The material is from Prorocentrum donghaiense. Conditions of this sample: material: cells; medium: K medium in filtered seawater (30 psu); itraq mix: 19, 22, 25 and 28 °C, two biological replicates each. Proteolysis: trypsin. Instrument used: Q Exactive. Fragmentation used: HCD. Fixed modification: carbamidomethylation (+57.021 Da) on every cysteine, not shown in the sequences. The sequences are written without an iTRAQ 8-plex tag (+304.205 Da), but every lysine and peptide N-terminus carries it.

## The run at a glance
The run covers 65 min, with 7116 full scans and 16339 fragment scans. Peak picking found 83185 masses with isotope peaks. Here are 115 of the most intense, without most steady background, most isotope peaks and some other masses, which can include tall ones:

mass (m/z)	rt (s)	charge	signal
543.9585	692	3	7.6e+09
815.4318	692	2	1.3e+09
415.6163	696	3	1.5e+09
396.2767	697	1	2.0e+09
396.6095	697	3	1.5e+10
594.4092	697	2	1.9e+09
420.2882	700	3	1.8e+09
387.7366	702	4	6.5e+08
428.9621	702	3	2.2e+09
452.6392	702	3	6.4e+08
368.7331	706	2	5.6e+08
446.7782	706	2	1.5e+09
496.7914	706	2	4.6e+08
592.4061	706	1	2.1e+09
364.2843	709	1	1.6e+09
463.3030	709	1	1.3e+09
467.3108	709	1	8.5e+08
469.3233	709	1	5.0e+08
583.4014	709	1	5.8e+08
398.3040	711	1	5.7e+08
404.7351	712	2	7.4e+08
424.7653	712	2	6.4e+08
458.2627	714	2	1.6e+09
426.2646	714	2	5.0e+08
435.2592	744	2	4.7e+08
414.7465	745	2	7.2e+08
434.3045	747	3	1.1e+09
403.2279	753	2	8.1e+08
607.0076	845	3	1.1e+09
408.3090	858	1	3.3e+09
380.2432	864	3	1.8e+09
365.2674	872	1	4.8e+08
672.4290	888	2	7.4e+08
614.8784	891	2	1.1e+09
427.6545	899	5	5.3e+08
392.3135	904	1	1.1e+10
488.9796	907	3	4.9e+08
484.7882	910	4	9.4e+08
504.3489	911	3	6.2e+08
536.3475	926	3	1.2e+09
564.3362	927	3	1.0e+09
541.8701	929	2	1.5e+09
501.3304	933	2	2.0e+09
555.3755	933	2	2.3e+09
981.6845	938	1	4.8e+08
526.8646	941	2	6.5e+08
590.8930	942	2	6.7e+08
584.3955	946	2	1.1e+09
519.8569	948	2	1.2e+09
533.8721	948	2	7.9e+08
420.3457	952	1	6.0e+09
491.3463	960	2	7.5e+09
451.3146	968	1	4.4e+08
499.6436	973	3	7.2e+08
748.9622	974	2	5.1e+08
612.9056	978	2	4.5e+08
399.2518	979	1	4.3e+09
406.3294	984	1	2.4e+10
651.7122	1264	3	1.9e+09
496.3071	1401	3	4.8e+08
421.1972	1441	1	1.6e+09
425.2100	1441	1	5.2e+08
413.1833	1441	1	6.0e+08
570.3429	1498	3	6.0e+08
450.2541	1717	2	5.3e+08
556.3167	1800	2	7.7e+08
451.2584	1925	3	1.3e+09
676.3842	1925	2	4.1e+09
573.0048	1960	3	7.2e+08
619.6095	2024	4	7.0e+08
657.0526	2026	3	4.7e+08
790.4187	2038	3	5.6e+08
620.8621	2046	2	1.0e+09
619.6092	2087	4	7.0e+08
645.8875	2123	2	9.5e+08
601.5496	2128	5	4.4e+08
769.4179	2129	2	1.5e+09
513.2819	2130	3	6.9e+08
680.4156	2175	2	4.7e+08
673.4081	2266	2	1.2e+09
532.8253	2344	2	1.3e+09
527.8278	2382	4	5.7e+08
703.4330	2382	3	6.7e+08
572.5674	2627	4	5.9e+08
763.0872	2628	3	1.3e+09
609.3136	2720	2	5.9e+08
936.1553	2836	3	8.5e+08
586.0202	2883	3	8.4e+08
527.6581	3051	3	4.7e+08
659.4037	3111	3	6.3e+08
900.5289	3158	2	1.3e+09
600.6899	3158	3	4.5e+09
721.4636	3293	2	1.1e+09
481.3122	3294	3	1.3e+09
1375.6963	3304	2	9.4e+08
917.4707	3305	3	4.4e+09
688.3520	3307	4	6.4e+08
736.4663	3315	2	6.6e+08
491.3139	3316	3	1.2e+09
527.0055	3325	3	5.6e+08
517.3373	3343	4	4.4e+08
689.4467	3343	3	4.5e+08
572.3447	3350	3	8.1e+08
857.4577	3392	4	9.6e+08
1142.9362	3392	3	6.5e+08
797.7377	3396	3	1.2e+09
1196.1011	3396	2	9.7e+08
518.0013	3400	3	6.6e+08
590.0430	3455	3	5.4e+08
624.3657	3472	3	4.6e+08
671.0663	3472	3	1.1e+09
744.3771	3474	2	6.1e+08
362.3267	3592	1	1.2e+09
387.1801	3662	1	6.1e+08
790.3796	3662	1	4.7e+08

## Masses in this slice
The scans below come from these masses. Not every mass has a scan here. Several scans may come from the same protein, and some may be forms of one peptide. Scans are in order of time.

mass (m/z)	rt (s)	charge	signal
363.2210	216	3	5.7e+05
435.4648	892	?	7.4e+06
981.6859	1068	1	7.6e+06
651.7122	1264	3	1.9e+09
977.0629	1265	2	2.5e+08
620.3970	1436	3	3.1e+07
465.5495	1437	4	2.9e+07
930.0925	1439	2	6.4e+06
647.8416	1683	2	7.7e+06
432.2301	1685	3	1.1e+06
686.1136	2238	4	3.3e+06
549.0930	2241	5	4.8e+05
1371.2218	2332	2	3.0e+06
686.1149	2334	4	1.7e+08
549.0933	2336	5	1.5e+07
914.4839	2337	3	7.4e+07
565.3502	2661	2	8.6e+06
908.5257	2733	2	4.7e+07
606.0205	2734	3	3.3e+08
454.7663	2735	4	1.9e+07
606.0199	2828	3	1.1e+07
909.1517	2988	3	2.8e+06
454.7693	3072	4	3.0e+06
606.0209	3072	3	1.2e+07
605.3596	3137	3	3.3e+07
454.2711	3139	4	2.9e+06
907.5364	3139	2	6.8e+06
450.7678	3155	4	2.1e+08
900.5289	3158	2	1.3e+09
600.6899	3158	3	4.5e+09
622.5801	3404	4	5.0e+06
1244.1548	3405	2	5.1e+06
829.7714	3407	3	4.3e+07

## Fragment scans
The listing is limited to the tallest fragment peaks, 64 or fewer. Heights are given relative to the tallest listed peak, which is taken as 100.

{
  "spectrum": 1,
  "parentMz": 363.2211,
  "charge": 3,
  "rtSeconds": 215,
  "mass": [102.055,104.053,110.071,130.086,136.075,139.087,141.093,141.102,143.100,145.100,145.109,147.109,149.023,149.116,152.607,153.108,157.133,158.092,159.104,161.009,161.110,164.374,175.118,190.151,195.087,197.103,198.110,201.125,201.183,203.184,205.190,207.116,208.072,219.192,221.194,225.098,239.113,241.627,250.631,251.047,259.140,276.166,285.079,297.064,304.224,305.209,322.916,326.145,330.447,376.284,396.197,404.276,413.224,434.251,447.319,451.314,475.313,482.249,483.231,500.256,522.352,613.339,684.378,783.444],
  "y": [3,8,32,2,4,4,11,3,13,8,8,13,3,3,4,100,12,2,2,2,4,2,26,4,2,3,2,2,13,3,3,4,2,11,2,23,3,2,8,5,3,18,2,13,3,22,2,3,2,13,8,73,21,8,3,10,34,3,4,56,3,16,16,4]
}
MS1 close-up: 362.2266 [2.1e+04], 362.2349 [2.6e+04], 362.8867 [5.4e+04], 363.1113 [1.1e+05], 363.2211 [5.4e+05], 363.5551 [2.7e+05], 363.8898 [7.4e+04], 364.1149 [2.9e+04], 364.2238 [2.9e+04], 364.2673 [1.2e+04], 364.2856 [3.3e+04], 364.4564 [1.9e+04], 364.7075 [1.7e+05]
Peak labels: 175.12 y1 +R; 276.17 y2 +T; 413.22 y3 +H; 207.12 y3²⁺; 500.26 y4 +S; 250.63 y4²⁺; 613.34 y5 +L; 684.38 y6 +A; 404.28 b1 +V; 475.31 b2 +A; 158.09 y1-NH3; 259.14 y2-NH3; 396.20 y3-NH3; 198.11 y3-H2O²⁺; 482.25 y4-H2O; 483.23 y4-NH3; 241.63 y4-H2O²⁺; 376.28 a1; 447.32 a2; 197.10 int. SH-CO; 201.13 int. LS; 225.10 int. SH; 239.11 int. HT; 326.15 int. SHT; 110.07 Imm-H
Putative peptide: VALSHTR
Confidence: 0.99

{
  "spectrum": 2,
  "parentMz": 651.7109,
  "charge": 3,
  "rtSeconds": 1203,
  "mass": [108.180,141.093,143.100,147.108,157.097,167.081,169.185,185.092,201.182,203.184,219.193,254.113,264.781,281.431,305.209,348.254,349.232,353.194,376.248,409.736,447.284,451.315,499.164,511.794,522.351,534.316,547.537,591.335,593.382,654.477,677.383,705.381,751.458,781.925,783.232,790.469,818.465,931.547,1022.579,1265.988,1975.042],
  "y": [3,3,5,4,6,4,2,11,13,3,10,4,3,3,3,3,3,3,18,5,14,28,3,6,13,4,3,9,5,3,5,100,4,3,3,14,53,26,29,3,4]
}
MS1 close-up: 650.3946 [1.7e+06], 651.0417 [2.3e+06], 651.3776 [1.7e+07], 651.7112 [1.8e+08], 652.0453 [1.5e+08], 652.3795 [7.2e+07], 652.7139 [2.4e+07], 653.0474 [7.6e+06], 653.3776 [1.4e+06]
Peak labels: 451.32 y1 +K; 522.35 y2 +A; 593.38 y3 +A; 751.46 y5 +TG; 1022.58 y8 +PSS; 511.79 y8²⁺; 376.25 b1 +A; 447.28 b2 +A; 534.32 b3 +S; 591.34 b4 +G; 705.38 b5 +N; 818.47 b6 +I; 931.55 b7 +I; 348.25 a1; 677.38 a5; 790.47 a6; 157.10 int. PS-CO; 167.08 int. PS-H2O; 185.09 int. PS; 305.21 cleaved tag
Putative peptide: AASGNIIPSSTGAAK
Confidence: 0.99

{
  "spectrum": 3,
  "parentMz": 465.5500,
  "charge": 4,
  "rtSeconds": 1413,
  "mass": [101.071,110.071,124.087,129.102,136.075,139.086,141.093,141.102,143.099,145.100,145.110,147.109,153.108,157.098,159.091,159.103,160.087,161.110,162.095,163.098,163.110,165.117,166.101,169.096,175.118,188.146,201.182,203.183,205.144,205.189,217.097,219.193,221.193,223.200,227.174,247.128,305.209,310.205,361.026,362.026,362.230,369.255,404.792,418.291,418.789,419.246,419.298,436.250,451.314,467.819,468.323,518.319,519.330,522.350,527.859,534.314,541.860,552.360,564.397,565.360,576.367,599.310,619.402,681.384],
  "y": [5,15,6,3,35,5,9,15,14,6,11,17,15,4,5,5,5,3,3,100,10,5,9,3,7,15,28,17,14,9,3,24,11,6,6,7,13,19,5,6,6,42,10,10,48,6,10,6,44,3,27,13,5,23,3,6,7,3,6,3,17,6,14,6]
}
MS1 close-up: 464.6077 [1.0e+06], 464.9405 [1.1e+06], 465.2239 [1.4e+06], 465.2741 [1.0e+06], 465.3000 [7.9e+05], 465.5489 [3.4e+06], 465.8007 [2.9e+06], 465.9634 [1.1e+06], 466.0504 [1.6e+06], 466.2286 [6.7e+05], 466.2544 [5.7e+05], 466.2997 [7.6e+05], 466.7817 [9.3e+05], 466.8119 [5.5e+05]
Peak labels: 451.31 y1 +K; 522.35 y2 +A; 619.40 y3 +P; 310.21 y3²⁺; 369.26 b1²⁺ +K; 418.79 b2²⁺ +V; 468.32 b3²⁺ +V; 541.86 b4²⁺ +F; 576.37 b5-H2O²⁺; 305.21 cleaved tag
Putative peptide: KVVFSAPAK
Confidence: 0.99

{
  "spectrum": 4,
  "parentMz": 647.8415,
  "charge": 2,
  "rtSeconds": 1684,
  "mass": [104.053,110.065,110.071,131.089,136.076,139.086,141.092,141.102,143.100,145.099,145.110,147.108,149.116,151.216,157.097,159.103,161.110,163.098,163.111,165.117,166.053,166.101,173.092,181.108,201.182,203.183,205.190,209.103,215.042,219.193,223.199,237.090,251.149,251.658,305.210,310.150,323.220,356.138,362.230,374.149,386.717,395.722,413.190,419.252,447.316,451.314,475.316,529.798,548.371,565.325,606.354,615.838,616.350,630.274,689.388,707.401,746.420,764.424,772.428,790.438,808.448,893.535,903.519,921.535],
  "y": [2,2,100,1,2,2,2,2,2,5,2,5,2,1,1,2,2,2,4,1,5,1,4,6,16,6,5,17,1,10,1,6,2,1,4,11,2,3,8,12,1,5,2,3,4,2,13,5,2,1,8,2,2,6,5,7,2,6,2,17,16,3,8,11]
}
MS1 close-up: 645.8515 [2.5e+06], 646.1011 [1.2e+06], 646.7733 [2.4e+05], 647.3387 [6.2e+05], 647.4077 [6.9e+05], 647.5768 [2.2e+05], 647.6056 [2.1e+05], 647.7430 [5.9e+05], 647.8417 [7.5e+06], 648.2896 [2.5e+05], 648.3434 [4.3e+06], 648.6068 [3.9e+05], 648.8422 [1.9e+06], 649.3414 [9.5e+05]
Peak labels: 166.05 y1 +M(ox); 237.09 y2 +A; 374.15 y3 +H; 362.23 b1 +G; 475.32 b2 +L; 606.35 b3 +M; 707.40 b4 +T; 808.45 b5 +T; 921.54 b6 +I; 529.80 b7²⁺ +H; 565.33 b8²⁺ +A; 173.09 y2-CH4SO; 310.15 y3-CH4SO; 356.14 y3-H2O; 689.39 b4-H2O; 790.44 b5-H2O; 903.52 b6-H2O; 447.32 a2; 893.54 a6; 615.84 parent-CH4SO²⁺; 181.11 int. HA-CO; 209.10 int. HA; 251.15 int. IH; 104.05 Imm-M; 110.07 Imm-H; 305.21 cleaved tag
Putative peptide: GLMTTIHAM(ox)
Confidence: 0.99

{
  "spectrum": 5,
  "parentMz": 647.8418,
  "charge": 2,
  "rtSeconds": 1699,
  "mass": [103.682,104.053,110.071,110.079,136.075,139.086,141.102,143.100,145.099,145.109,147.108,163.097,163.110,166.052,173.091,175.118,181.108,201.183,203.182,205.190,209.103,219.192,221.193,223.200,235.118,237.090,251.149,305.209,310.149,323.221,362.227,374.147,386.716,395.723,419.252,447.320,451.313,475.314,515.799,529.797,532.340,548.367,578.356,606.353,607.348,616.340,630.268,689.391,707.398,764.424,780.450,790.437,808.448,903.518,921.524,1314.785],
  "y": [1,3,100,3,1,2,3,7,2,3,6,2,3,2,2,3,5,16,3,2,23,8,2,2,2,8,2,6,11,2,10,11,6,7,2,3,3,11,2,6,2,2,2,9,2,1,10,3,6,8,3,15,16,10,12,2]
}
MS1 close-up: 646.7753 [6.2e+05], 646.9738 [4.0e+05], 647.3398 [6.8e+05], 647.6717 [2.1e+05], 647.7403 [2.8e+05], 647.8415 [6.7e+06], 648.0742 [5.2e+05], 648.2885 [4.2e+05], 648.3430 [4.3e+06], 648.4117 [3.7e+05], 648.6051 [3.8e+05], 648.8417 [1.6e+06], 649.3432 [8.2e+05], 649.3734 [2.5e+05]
The same precursor as scan 4 and at about the same time. Shared peaks include that scan's b3, b4, b5, b6, b7²⁺, y1, y2 and y3.
Peak labels: 166.05 y1 +M(ox); 237.09 y2 +A; 374.15 y3 +H; 362.23 b1 +G; 475.31 b2 +L; 606.35 b3 +M; 707.40 b4 +T; 808.45 b5 +T; 921.52 b6 +I; 529.80 b7²⁺ +H; 173.09 y2-CH4SO; 310.15 y3-CH4SO; 689.39 b4-H2O; 790.44 b5-H2O; 903.52 b6-H2O; 447.32 a2; 578.36 a3; 780.45 a5; 181.11 int. HA-CO; 209.10 int. HA; 251.15 int. IH; 104.05 Imm-M; 110.07 Imm-H; 305.21 cleaved tag
Putative peptide: GLMTTIHAM(ox)
Confidence: 0.99

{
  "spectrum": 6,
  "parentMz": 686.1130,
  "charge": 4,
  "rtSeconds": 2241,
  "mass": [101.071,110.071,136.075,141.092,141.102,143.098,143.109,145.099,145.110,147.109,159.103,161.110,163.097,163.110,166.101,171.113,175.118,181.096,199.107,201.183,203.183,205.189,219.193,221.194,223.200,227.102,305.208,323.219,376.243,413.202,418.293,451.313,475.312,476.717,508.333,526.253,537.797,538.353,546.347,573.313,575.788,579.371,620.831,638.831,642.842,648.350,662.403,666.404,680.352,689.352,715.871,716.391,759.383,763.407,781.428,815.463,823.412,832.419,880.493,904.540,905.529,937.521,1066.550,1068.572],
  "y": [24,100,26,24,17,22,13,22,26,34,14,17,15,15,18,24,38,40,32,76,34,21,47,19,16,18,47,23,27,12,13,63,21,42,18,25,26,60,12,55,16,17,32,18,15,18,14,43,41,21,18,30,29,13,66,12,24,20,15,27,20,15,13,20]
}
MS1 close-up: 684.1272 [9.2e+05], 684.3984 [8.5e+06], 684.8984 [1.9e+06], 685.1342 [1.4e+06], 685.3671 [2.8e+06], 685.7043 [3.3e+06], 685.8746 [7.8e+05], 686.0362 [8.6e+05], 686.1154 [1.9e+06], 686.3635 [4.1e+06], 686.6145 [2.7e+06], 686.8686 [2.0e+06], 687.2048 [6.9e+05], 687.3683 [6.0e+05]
Peak labels: 451.31 y1 +K; 538.35 y2 +S; 666.40 y4 +GA; 781.43 y5 +D; 880.49 y6 +V; 475.31 b2 +GL; 937.52 b6; 537.80 b7²⁺ +H; 573.31 b8²⁺ +A; 638.83 b9²⁺ +M; 689.35 b10²⁺ +T; 832.42 b13²⁺ +ASQ; 763.41 y5-H2O; 680.35 b10-H2O²⁺; 715.87 b11-H2O²⁺; 759.38 b12-H2O²⁺; 823.41 b13-H2O²⁺; 101.07 Imm-Q; 110.07 Imm-H; 305.21 cleaved tag
Putative peptide: GLM(ox)TTIHAMTASQPTVDGASK
Confidence: 0.98

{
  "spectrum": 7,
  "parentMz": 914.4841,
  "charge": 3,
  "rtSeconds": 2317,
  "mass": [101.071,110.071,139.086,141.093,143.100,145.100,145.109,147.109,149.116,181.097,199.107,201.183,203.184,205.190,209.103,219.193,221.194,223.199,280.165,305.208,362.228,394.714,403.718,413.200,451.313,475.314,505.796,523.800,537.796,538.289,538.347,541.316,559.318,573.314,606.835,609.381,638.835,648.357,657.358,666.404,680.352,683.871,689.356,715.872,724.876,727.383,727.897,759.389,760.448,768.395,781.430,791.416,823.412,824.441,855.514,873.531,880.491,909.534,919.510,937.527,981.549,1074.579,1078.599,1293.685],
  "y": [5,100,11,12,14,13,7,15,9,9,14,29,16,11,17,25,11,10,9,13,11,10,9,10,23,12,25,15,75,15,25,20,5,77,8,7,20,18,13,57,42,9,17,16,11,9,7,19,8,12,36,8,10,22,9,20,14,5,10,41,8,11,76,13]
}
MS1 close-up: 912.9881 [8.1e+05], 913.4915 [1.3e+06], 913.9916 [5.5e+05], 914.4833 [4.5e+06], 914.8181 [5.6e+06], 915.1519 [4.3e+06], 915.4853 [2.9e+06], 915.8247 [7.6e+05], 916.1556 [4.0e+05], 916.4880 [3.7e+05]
Same neutral mass as scan 6, in a different charge state. Recurring here: scan 6's b8²⁺, b9²⁺, b10²⁺, y1, y2, y4, y5 and y6.
Peak labels: 451.31 y1 +K; 538.35 y2 +S; 609.38 y3 +A; 666.40 y4 +G; 781.43 y5 +D; 880.49 y6 +V; 981.55 y7 +T; 1078.60 y8 +P; 1293.69 y10 +SQ; 362.23 b1 +G; 475.31 b2 +L; 824.44 b5 +M(ox)TT; 937.53 b6 +I; 1074.58 b7 +H; 537.80 b7²⁺; 573.31 b8²⁺ +A; 638.84 b9²⁺ +M; 689.36 b10²⁺ +T; 724.88 b11²⁺ +A; 768.40 b12²⁺ +S; 760.45 b5-CH4SO; 873.53 b6-CH4SO; 919.51 b6-H2O; 680.35 b10-H2O²⁺; 715.87 b11-H2O²⁺; 759.39 b12-H2O²⁺; 823.41 b13-H2O²⁺; 909.53 a6; 181.10 int. PT-H2O; 199.11 int. PT; 209.10 int. HA; 413.20 int. PTVD; 101.07 Imm-Q; 110.07 Imm-H; 305.21 cleaved tag
Putative peptide: GLM(ox)TTIHAMTASQPTVDGASK
Confidence: 0.99

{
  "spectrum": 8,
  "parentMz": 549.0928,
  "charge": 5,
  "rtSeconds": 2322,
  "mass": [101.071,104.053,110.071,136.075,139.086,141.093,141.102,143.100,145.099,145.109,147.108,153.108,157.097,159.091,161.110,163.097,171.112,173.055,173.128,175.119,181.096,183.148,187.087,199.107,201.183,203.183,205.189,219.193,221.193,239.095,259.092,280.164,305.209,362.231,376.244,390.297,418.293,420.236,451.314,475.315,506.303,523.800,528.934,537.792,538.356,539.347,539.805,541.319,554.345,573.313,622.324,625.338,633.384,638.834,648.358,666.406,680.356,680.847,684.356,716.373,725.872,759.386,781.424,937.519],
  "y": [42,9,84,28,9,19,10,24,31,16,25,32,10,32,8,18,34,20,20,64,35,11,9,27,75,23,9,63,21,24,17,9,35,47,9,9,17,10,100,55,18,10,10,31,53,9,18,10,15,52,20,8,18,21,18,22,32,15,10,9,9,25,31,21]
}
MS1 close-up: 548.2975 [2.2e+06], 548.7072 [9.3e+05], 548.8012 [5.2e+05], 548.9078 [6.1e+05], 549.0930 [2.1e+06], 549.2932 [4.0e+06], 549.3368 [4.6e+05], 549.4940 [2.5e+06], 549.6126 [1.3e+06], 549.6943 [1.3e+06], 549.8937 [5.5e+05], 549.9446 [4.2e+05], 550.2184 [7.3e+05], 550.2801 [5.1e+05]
Same neutral mass as scan 7, at another charge and at about the same time. The peaks in common include scan 7's b6, b7²⁺, b8²⁺, b9²⁺, y1, y2, y4 and y5.
Peak labels: 451.31 y1 +K; 538.36 y2 +S; 666.41 y4 +GA; 781.42 y5 +D; 539.81 y8²⁺ +PTV; 362.23 b1 +G; 475.32 b2 +L; 937.52 b6; 537.79 b7²⁺ +H; 573.31 b8²⁺ +A; 638.83 b9²⁺ +M; 680.36 b10-H2O²⁺; 759.39 b12-H2O²⁺; 101.07 Imm-Q; 104.05 Imm-M; 110.07 Imm-H; 305.21 cleaved tag
Putative peptide: GLM(ox)TTIHAMTASQPTVDGASK
Confidence: 0.99

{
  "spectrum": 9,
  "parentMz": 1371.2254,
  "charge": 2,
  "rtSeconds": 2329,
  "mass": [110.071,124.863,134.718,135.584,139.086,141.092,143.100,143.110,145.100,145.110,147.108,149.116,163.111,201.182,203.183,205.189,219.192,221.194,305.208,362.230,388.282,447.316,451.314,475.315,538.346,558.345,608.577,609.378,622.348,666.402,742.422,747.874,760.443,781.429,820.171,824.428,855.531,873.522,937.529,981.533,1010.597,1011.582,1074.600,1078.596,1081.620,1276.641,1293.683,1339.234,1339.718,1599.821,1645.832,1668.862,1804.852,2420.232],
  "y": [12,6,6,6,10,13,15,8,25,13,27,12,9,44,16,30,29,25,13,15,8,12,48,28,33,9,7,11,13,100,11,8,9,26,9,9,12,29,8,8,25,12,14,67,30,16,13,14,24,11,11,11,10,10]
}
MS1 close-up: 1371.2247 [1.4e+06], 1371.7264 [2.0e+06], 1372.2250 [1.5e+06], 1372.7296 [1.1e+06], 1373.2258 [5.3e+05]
The same neutral mass as scan 7, at another charge and at about the same time. Shared peaks include scan 7's y1, y2, y3, y4, y5, y7, y8 and y10.
Peak labels: 451.31 y1 +K; 538.35 y2 +S; 609.38 y3 +A; 666.40 y4 +G; 781.43 y5 +D; 981.53 y7 +TV; 1078.60 y8 +P; 1293.68 y10 +SQ; 362.23 b1 +G; 475.32 b2 +L; 622.35 b3 +M(ox); 937.53 b6 +TTI; 760.44 b5-CH4SO; 873.52 b6-CH4SO; 1081.62 b8-CH4SO; 1645.83 b13-H2O; 447.32 a2; 110.07 Imm-H; 305.21 cleaved tag
Putative peptide: GLM(ox)TTIHAMTASQPTVDGASK
Confidence: 0.99

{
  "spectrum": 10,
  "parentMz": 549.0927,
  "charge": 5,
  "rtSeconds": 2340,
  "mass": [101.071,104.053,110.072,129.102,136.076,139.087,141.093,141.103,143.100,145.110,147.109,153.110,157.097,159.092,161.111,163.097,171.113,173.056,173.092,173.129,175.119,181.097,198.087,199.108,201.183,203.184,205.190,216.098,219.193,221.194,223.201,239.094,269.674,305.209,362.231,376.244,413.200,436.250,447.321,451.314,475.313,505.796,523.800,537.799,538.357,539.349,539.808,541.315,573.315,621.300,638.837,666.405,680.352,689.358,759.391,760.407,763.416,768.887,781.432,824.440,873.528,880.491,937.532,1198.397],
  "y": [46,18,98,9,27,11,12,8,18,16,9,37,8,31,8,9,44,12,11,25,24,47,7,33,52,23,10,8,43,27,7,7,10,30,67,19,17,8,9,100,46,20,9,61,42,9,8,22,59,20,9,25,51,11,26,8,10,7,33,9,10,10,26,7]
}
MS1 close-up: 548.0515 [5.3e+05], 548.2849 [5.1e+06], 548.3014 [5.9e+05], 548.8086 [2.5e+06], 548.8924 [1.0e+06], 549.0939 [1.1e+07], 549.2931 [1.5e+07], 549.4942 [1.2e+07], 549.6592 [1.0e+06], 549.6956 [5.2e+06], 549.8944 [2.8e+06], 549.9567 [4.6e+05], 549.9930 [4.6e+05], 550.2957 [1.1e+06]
Same precursor as scan 8 and at about the same time. Shared peaks include that scan's b7²⁺, b8²⁺, b9²⁺, y1, y2, y4, y5 and y8²⁺.
Peak labels: 451.31 y1 +K; 538.36 y2 +S; 269.67 y2²⁺; 666.41 y4 +GA; 781.43 y5 +D; 880.49 y6 +V; 539.81 y8²⁺ +PT; 362.23 b1 +G; 475.31 b2 +L; 824.44 b5 +M(ox)TT; 937.53 b6 +I; 537.80 b7²⁺ +H; 573.32 b8²⁺ +A; 638.84 b9²⁺ +M; 689.36 b10²⁺ +T; 763.42 y5-H2O; 873.53 b6-CH4SO; 680.35 b10-H2O²⁺; 759.39 b12-H2O²⁺; 447.32 a2; 171.11 int. PT-CO; 173.06 int. DG; 173.09 int. TA; 181.10 int. PT-H2O; 198.09 int. SQ-H2O; 199.11 int. PT; 216.10 int. SQ; 413.20 int. PTVD; 101.07 Imm-Q; 104.05 Imm-M; 110.07 Imm-H; 305.21 cleaved tag
Putative peptide: GLM(ox)TTIHAMTASQPTVDGASK
Confidence: 0.99

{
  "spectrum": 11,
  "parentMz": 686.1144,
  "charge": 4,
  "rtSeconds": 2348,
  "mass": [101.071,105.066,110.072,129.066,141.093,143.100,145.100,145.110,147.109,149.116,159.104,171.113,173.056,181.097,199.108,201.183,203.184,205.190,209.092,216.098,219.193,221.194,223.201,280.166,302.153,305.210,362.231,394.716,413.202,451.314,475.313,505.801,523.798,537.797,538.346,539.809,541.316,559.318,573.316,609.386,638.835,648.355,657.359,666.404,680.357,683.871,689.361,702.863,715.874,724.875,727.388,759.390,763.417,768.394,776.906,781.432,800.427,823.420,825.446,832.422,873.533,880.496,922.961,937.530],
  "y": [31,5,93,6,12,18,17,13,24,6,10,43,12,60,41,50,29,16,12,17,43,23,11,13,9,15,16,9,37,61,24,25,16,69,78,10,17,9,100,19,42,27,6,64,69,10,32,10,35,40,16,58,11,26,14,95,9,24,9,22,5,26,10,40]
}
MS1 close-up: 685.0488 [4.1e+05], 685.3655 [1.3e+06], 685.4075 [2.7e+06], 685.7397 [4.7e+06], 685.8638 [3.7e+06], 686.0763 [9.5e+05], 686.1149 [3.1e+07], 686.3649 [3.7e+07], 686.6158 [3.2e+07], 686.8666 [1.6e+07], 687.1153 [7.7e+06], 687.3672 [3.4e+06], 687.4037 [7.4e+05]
The same neutral mass as scan 8, in a different charge state and at about the same time. The peaks in common include that scan's b7²⁺, b8²⁺, b9²⁺, y1, y2, y4, y5 and y8²⁺.
Peak labels: 451.31 y1 +K; 538.35 y2 +S; 609.39 y3 +A; 666.40 y4 +G; 781.43 y5 +D; 880.50 y6 +V; 539.81 y8²⁺ +PT; 362.23 b1 +G; 475.31 b2 +L; 937.53 b6; 537.80 b7²⁺ +H; 573.32 b8²⁺ +A; 638.84 b9²⁺ +M; 689.36 b10²⁺ +T; 724.88 b11²⁺ +A; 768.39 b12²⁺ +S; 832.42 b13²⁺ +Q; 763.42 y5-H2O; 873.53 b6-CH4SO; 680.36 b10-H2O²⁺; 715.87 b11-H2O²⁺; 759.39 b12-H2O²⁺; 823.42 b13-H2O²⁺; 922.96 b15-NH3²⁺; 129.07 int. GA; 171.11 int. PT-CO; 173.06 int. DG; 181.10 int. PT-H2O; 199.11 int. PT; 216.10 int. SQ; 413.20 int. PTVD; 101.07 Imm-Q; 110.07 Imm-H; 305.21 cleaved tag
Putative peptide: GLM(ox)TTIHAMTASQPTVDGASK
Confidence: 0.99

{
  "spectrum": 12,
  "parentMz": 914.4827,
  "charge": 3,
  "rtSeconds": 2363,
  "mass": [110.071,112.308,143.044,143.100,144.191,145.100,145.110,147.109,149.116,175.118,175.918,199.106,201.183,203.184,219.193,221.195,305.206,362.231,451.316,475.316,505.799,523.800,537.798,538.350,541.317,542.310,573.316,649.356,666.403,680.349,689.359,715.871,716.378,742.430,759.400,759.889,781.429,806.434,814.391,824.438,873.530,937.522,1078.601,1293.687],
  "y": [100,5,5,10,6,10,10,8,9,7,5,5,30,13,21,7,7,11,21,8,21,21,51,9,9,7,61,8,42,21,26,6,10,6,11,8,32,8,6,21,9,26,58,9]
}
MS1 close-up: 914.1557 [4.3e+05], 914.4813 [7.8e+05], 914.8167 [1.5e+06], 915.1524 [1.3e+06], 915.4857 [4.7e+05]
Same neutral mass as scan 10, at another charge and at about the same time. Shared peaks include scan 10's b6, b7²⁺, b8²⁺, b10²⁺, y1, y2, y4 and y5.
Peak labels: 451.32 y1 +K; 538.35 y2 +S; 666.40 y4 +GA; 781.43 y5 +D; 1078.60 y8 +PTV; 1293.69 y10 +SQ; 362.23 b1 +G; 475.32 b2 +L; 824.44 b5 +M(ox)TT; 937.52 b6 +I; 537.80 b7²⁺ +H; 573.32 b8²⁺ +A; 689.36 b10²⁺ +MT; 806.43 b5-H2O; 873.53 b6-CH4SO; 680.35 b10-H2O²⁺; 715.87 b11-H2O²⁺; 759.40 b12-H2O²⁺; 199.11 int. PT; 110.07 Imm-H; 716.38 b11-H2O²⁺ 13C
Putative peptide: GLM(ox)TTIHAMTASQPTVDGASK
Confidence: 0.99

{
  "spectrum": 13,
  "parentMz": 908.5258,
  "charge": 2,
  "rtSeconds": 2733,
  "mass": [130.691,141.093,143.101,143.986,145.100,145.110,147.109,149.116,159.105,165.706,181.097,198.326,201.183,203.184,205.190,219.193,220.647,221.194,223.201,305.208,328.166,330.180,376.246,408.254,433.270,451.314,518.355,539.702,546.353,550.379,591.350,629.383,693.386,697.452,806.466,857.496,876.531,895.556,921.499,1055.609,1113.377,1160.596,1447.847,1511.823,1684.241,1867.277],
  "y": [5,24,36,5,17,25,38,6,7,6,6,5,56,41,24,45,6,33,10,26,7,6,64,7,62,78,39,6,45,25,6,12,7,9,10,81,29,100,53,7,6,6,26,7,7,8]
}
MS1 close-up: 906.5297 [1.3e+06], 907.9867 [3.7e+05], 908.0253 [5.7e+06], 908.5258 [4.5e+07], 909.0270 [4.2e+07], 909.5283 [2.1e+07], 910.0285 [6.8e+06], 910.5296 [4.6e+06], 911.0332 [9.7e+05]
Peak labels: 451.31 y1 +K; 550.38 y2 +V; 697.45 y3 +F; 895.56 y5 +PT; 376.25 b1 +A; 433.27 b2 +G; 546.35 b3 +I; 693.39 b4 +M(ox); 806.47 b5 +L; 921.50 b6 +D; 857.50 b6-CH4SO; 518.36 a3
Putative peptide: AGIM(ox)LDPTFVK
Confidence: 0.99

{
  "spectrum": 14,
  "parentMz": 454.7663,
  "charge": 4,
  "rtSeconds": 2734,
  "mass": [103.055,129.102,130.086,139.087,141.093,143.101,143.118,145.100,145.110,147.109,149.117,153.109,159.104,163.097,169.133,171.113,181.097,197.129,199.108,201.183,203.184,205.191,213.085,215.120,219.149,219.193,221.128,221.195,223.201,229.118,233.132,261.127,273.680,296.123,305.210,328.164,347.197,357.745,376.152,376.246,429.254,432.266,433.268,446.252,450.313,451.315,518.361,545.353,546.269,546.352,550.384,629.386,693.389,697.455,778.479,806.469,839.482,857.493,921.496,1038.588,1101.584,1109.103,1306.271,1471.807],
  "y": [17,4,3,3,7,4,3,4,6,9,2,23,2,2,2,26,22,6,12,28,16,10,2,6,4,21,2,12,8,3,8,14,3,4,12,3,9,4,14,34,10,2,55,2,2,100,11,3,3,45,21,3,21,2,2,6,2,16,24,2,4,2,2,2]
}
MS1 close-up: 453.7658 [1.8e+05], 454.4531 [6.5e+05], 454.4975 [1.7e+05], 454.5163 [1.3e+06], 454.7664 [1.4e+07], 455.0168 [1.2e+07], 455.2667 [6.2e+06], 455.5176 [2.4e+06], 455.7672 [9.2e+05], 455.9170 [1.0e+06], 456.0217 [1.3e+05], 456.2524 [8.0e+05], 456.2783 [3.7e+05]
The same neutral mass as scan 13, in a different charge state and at about the same time. Shared peaks include scan 13's b2, b3, b4, b5, b6, y1, y2 and y3.
Peak labels: 451.32 y1 +K; 550.38 y2 +V; 697.46 y3 +F; 376.25 b1 +A; 433.27 b2 +G; 546.35 b3 +I; 693.39 b4 +M(ox); 806.47 b5 +L; 921.50 b6 +D; 629.39 b4-CH4SO; 857.49 b6-CH4SO; 1101.58 b8-H2O; 518.36 a3; 778.48 a5; 143.12 int. GI-CO; 171.11 int. GI; 181.10 int. PT-H2O; 199.11 int. PT; 213.09 int. DP; 229.12 int. LD; 233.13 int. IM(ox)-CO; 261.13 int. IM(ox); 376.15 int. M(ox)LD; 305.21 cleaved tag
Putative peptide: AGIM(ox)LDPTFVK
Confidence: 0.99

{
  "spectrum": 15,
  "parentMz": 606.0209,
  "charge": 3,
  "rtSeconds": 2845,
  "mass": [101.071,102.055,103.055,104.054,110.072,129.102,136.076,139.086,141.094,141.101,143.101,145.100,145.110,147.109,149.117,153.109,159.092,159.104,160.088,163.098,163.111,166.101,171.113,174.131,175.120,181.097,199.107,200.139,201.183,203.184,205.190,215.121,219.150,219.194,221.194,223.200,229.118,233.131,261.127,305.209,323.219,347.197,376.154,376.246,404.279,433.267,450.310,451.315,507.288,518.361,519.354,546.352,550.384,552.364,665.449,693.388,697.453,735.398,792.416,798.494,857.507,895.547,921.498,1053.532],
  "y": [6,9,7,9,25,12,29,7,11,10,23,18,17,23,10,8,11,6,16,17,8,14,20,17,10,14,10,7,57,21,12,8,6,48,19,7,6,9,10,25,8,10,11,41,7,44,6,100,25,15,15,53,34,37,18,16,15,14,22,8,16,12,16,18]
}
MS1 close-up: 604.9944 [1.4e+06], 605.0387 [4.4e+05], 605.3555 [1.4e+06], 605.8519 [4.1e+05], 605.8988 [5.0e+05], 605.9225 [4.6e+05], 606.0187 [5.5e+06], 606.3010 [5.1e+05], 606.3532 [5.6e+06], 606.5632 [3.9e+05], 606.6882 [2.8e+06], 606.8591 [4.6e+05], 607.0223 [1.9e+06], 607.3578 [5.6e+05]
The same neutral mass as scan 13, in a different charge state, but 2 min later. The peaks in common include scan 13's b2, b3, b4, b6, y1, y2, y3 and y5.
Peak labels: 451.32 y1 +K; 550.38 y2 +V; 697.45 y3 +F; 798.49 y4 +T; 895.55 y5 +P; 376.25 b1 +A; 433.27 b2 +G; 546.35 b3 +I; 693.39 b4 +M(ox); 921.50 b6 +LD; 518.36 a3; 376.15 int. M(ox)LD; 104.05 Imm-M; 305.21 cleaved tag
Putative peptide: AGIM(ox)LDPTFVK
Confidence: 0.99

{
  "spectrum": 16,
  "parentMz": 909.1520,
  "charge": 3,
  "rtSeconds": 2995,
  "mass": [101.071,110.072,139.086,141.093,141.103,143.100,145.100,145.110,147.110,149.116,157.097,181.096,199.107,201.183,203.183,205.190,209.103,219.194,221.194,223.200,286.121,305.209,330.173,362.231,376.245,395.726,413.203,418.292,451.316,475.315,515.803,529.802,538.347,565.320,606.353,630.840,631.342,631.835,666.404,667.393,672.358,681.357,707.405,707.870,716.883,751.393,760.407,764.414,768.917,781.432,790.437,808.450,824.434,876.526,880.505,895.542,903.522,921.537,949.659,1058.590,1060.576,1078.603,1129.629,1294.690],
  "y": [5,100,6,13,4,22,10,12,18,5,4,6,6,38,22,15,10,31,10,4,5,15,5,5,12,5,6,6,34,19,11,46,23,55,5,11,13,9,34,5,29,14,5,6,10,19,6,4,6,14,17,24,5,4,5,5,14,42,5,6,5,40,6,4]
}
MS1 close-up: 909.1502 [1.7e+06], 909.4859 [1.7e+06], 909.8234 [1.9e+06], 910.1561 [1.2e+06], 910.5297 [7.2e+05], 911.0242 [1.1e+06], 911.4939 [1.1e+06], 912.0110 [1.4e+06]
Relative to scan 6, this peptide measures about 15.99 Da lighter. The peaks in common include that scan's b2, y1, y2, y4, y5 and y6. Moved by the same mass, divided by the ion's charge: that scan's b6 to 921.54, b7²⁺ to 529.80, b8²⁺ to 565.32, b9²⁺ to 630.84, b10²⁺ to 681.36.
Peak labels: 451.32 y1 +K; 538.35 y2 +S; 666.40 y4 +GA; 781.43 y5 +D; 880.51 y6 +V; 1078.60 y8 +PT; 362.23 b1 +G; 475.32 b2 +L; 606.35 b3 +M; 707.41 b4 +T; 808.45 b5 +T; 921.54 b6 +I; 1058.59 b7 +H; 529.80 b7²⁺; 1129.63 b8 +A; 565.32 b8²⁺; 630.84 b9²⁺ +M; 681.36 b10²⁺ +T; 716.88 b11²⁺ +A; 760.41 b12²⁺ +S; 824.43 b13²⁺ +Q; 764.41 y5-NH3; 1060.58 y8-H2O; 790.44 b5-H2O; 903.52 b6-H2O; 672.36 b10-H2O²⁺; 707.87 b11-H2O²⁺; 751.39 b12-H2O²⁺; 181.10 int. PT-H2O; 199.11 int. PT; 209.10 int. HA; 413.20 int. PTVD; 101.07 Imm-Q; 110.07 Imm-H; 305.21 cleaved tag; 631.34 b9²⁺ 13C
Putative peptide: GLMTTIHAMTASQPTVDGASK
Confidence: 0.98

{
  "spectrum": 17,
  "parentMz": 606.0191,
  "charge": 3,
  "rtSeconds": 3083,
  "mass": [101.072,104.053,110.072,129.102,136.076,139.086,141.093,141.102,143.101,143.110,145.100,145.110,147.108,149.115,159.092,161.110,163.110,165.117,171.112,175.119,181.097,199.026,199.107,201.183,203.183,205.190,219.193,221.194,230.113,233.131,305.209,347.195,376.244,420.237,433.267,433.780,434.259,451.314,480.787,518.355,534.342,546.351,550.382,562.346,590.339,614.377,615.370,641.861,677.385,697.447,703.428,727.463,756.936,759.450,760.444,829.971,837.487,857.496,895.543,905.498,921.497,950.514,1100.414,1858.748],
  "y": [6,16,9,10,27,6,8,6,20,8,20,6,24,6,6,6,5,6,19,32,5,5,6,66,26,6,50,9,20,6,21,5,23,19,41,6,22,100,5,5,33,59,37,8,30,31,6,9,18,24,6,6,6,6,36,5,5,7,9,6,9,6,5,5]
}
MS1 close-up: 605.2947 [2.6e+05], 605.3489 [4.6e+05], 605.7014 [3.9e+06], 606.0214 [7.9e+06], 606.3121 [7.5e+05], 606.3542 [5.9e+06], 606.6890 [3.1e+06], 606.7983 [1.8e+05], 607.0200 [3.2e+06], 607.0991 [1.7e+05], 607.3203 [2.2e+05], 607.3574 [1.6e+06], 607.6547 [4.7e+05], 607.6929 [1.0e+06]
Same neutral mass as scan 14, at another charge, but 6 min later. Shared peaks include that scan's b1, b2, b3, b6, y1, y2 and y3.
Peak labels: 451.31 y1 +K; 550.38 y2 +V; 697.45 y3 +F; 895.54 y5 +PT; 376.24 b1 +A; 433.27 b2 +G; 546.35 b3 +I; 921.50 b6 +M(ox)LD; 857.50 b6-CH4SO; 518.36 a3; 104.05 Imm-M; 305.21 cleaved tag
Putative peptide: AGIM(ox)LDPTFVK
Confidence: 0.99

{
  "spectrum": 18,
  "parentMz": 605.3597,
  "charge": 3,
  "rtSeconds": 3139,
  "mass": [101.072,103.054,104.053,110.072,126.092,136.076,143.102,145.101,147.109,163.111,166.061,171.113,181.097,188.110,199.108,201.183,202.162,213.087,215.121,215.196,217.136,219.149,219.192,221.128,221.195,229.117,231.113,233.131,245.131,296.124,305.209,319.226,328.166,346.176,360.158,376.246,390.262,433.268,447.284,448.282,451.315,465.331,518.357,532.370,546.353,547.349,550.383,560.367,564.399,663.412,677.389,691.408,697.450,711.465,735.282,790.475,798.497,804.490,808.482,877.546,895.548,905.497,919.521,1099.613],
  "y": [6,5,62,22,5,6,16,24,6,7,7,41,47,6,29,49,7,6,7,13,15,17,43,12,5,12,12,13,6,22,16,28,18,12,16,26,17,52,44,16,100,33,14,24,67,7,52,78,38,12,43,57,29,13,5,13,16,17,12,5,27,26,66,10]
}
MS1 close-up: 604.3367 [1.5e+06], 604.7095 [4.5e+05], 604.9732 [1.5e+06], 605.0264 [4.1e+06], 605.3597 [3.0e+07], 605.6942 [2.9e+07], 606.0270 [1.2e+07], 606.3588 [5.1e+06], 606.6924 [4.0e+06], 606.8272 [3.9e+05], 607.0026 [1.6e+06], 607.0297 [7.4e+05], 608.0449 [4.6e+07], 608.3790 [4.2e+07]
Peak labels: 451.32 y1 +K; 550.38 y2 +V; 697.45 y3 +F; 798.50 y4 +T; 895.55 y5 +P; 448.28 y5²⁺; 376.25 b1 +A; 447.28 b2 +A; 560.37 b3 +I; 691.41 b4 +M; 804.49 b5 +L; 919.52 b6 +D; 877.55 y5-H2O; 1099.61 b8-H2O; 532.37 a3; 663.41 a4; 171.11 int. PT-CO; 181.10 int. PT-H2O; 199.11 int. PT; 213.09 int. DP; 217.14 int. IM-CO; 229.12 int. LD; 245.13 int. IM; 328.17 int. PTF-H2O; 346.18 int. PTF; 360.16 int. MLD; 104.05 Imm-M; 305.21 cleaved tag
Putative peptide: AAIMLDPTFVK
Confidence: 0.99

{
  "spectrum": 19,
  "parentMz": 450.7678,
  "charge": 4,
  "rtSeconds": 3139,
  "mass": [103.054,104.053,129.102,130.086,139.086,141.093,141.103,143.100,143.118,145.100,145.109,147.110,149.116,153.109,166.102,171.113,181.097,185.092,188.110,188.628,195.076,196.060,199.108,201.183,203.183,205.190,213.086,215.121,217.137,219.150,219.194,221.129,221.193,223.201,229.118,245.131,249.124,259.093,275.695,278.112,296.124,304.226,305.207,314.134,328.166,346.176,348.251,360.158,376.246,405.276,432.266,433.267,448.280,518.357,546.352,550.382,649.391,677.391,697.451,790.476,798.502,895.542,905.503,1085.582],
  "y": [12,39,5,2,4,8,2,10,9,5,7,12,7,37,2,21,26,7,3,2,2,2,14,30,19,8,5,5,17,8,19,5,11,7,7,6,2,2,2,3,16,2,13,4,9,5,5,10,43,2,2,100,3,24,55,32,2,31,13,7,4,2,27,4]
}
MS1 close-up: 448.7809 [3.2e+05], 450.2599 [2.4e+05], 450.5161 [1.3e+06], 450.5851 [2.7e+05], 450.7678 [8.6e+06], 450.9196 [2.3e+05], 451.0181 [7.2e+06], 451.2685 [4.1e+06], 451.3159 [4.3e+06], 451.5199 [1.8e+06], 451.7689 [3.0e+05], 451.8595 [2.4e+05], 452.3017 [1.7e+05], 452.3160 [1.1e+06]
Relative to scan 17, the neutral mass is about 15.99 Da lighter. Shared peaks include scan 17's b1, b2, b3, y2, y3 and y5. Shifted by that mass: that scan's b6 to 905.50.
Peak labels: 550.38 y2 +VK; 275.70 y2²⁺; 697.45 y3 +F; 798.50 y4 +T; 895.54 y5 +P; 448.28 y5²⁺; 376.25 b1 +A; 433.27 b2 +G; 546.35 b3 +I; 677.39 b4 +M; 790.48 b5 +L; 905.50 b6 +D; 1085.58 b8-H2O; 348.25 a1; 405.28 a2; 518.36 a3; 143.12 int. GI-CO; 171.11 int. GI; 181.10 int. PT-H2O; 185.09 int. DP-CO; 199.11 int. PT; 213.09 int. DP; 217.14 int. IM-CO; 221.13 int. TF-CO; 229.12 int. LD; 245.13 int. IM; 249.12 int. TF; 296.12 int. DPT-H2O; 314.13 int. DPT; 328.17 int. PTF-H2O; 346.18 int. PTF; 360.16 int. MLD; 104.05 Imm-M
Putative peptide: AGIMLDPTFVK
Confidence: 0.99

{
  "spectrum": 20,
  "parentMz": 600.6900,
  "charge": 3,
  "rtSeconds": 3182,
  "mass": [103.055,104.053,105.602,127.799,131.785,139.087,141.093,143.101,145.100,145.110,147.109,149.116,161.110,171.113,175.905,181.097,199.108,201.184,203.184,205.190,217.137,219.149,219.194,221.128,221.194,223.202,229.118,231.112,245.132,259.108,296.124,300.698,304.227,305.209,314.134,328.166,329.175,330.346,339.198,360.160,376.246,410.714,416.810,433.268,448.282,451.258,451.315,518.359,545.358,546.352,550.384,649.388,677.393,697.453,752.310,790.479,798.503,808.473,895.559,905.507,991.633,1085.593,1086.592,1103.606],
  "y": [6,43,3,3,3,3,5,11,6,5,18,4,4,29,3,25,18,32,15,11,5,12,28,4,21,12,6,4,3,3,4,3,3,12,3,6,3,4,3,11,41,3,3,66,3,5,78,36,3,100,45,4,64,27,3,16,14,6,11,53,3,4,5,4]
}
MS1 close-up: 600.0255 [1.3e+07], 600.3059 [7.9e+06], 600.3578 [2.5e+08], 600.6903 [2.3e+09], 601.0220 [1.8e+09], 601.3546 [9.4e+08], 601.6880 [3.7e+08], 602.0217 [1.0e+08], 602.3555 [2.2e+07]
Same neutral mass as scan 19, at another charge. Shared peaks include scan 19's b4, b5, b6, y2, y3, y4, y5 and y5²⁺.
Peak labels: 451.32 y1 +K; 550.38 y2 +V; 697.45 y3 +F; 798.50 y4 +T; 895.56 y5 +P; 448.28 y5²⁺; 376.25 b1 +A; 433.27 b2 +G; 546.35 b3 +I; 677.39 b4 +M; 790.48 b5 +L; 905.51 b6 +D; 1103.61 b8 +PT; 1085.59 b8-H2O; 518.36 a3; 171.11 int. GI; 181.10 int. PT-H2O; 199.11 int. PT; 217.14 int. IM-CO; 229.12 int. LD; 245.13 int. IM; 296.12 int. DPT-H2O; 314.13 int. DPT; 360.16 int. MLD; 104.05 Imm-M; 305.21 cleaved tag; 1086.59 b8-H2O 13C
Putative peptide: AGIMLDPTFVK
Confidence: 0.99

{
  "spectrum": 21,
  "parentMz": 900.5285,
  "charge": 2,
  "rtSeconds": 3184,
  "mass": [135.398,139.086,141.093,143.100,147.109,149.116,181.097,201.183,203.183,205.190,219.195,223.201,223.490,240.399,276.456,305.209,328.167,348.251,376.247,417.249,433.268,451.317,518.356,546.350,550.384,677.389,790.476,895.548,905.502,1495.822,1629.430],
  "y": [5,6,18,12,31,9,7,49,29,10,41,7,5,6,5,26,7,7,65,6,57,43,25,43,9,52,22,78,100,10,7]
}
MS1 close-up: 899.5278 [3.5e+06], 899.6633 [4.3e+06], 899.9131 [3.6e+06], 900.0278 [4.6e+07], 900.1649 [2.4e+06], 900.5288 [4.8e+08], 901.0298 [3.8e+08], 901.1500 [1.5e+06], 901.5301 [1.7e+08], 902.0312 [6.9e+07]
Same neutral mass as scan 19, in a different charge state. The peaks in common include scan 19's b1, b2, b3, b4, b5, b6, y2 and y5.
Peak labels: 451.32 y1 +K; 550.38 y2 +V; 895.55 y5 +PTF; 376.25 b1 +A; 433.27 b2 +G; 546.35 b3 +I; 677.39 b4 +M; 790.48 b5 +L; 905.50 b6 +D; 348.25 a1; 518.36 a3; 305.21 cleaved tag
Putative peptide: AGIMLDPTFVK
Confidence: 0.99

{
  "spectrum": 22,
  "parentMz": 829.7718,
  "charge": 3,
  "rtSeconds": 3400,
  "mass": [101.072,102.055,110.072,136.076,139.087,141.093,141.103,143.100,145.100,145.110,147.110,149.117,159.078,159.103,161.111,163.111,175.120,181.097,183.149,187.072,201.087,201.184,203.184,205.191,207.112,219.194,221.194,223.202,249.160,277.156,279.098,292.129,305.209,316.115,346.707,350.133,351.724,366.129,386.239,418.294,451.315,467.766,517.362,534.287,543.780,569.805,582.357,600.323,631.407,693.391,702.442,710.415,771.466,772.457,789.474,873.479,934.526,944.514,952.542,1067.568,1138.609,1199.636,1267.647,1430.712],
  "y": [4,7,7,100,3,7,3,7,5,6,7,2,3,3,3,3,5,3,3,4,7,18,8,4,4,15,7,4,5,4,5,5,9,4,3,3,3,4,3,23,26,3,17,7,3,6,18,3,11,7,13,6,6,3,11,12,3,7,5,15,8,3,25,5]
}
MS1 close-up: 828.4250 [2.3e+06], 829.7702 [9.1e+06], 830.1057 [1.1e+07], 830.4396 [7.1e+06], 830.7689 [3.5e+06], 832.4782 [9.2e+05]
Peak labels: 451.32 y1 +K; 582.36 y2 +M; 710.42 y3 +Q; 873.48 y4 +Y; 944.51 y5 +A; 418.29 b1 +L; 517.36 b2 +V; 631.41 b3 +N; 702.44 b4 +A; 789.47 b5 +S; 952.54 b6 +Y; 1067.57 b7 +D; 1138.61 b8 +A; 1267.65 b9 +E; 1430.71 b10 +Y; 693.39 y3-NH3; 771.47 b5-H2O; 772.46 b5-NH3; 934.53 b6-H2O; 187.07 int. DA; 201.09 int. AE; 249.16 int. YL-CO; 277.16 int. YL; 279.10 int. YD; 292.13 int. YQ; 316.12 int. DAE; 350.13 int. YDA; 366.13 int. SYD; 101.07 Imm-Q; 102.06 Imm-E; 136.08 Imm-Y; 305.21 cleaved tag
Putative peptide: LVNASYDAEYLAYQMK
Confidence: 0.99

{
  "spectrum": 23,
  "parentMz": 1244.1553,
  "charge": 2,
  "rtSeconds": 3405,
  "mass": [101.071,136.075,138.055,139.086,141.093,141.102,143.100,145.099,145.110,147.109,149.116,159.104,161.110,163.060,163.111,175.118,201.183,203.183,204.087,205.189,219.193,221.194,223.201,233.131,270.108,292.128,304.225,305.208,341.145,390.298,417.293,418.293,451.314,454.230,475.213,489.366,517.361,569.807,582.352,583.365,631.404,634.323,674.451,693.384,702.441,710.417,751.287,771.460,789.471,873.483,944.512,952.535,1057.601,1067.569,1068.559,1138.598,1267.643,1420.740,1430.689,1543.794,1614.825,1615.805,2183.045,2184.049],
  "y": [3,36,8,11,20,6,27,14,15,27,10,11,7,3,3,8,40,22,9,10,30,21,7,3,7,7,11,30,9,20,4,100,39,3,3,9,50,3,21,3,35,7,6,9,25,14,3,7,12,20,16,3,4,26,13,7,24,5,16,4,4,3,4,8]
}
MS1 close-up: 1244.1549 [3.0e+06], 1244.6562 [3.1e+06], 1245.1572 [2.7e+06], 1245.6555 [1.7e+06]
The same neutral mass as scan 22, at another charge and at about the same time. The peaks in common include that scan's b8, b9, b10, y1, y2, y3, y4 and y5.
Peak labels: 451.31 y1 +K; 582.35 y2 +M; 710.42 y3 +Q; 873.48 y4 +Y; 944.51 y5 +A; 1057.60 y6 +L; 1420.74 y9 +AEY; 418.29 b1 +L; 517.36 b2 +V; 631.40 b3 +N; 702.44 b4 +A; 789.47 b5 +S; 952.54 b6 +Y; 1067.57 b7 +D; 1138.60 b8 +A; 1267.64 b9 +E; 1430.69 b10 +Y; 1543.79 b11 +L; 1614.83 b12 +A; 693.38 y3-NH3; 771.46 b5-H2O; 390.30 a1; 489.37 a2; 674.45 a4; 292.13 int. YQ; 101.07 Imm-Q; 136.08 Imm-Y; 305.21 cleaved tag
Putative peptide: LVNASYDAEYLAYQMK
Confidence: 0.99

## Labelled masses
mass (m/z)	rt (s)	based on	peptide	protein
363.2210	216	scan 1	VALSHTR	GAPDH
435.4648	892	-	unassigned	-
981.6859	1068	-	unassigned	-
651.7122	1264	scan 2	AASGNIIPSSTGAAK	GAPDH
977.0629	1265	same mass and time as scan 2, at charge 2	AASGNIIPSSTGAAK	GAPDH
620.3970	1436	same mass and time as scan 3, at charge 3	KVVFSAPAK	GAPDH
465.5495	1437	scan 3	KVVFSAPAK	GAPDH
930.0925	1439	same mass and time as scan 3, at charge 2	KVVFSAPAK	GAPDH
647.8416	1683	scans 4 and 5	GLMTTIHAM(ox)	GAPDH
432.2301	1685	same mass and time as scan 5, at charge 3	GLMTTIHAM(ox)	GAPDH
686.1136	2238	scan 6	GLM(ox)TTIHAMTASQPTVDGASK	GAPDH
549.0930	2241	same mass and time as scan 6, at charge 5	GLM(ox)TTIHAMTASQPTVDGASK	GAPDH
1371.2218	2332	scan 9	GLM(ox)TTIHAMTASQPTVDGASK	GAPDH
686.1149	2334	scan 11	GLM(ox)TTIHAMTASQPTVDGASK	GAPDH
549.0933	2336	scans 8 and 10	GLM(ox)TTIHAMTASQPTVDGASK	GAPDH
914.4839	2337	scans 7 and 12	GLM(ox)TTIHAMTASQPTVDGASK	GAPDH
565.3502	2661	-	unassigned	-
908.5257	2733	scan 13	AGIM(ox)LDPTFVK	GAPDH
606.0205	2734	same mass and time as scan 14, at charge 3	AGIM(ox)LDPTFVK	GAPDH
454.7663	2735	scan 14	AGIM(ox)LDPTFVK	GAPDH
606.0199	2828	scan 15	AGIM(ox)LDPTFVK	GAPDH
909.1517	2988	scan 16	GLMTTIHAMTASQPTVDGASK	GAPDH
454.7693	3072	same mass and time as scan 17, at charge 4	AGIM(ox)LDPTFVK	GAPDH
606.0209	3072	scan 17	AGIM(ox)LDPTFVK	GAPDH
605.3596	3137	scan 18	AAIMLDPTFVK	a variant or close relative of GAPDH
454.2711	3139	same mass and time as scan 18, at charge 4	AAIMLDPTFVK	a variant or close relative of GAPDH
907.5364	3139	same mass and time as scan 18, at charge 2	AAIMLDPTFVK	a variant or close relative of GAPDH
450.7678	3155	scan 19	AGIMLDPTFVK	GAPDH
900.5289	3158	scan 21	AGIMLDPTFVK	GAPDH
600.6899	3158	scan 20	AGIMLDPTFVK	GAPDH
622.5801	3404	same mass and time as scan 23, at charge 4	LVNASYDAEYLAYQMK	GAPDH
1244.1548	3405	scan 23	LVNASYDAEYLAYQMK	GAPDH
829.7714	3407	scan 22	LVNASYDAEYLAYQMK	GAPDH

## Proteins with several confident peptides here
- Scans 1, 2, 3, 4, 5, 6, 7, 8, 9, 10, 11, 12, 13, 14, 15, 16, 17, 18, 19, 20, 21, 22 and 23: 8 peptides of Glyceraldehyde-3-phosphate dehydrogenase (GAPDH, T2B2L6, Prorocentrum donghaiense) or of its close relatives.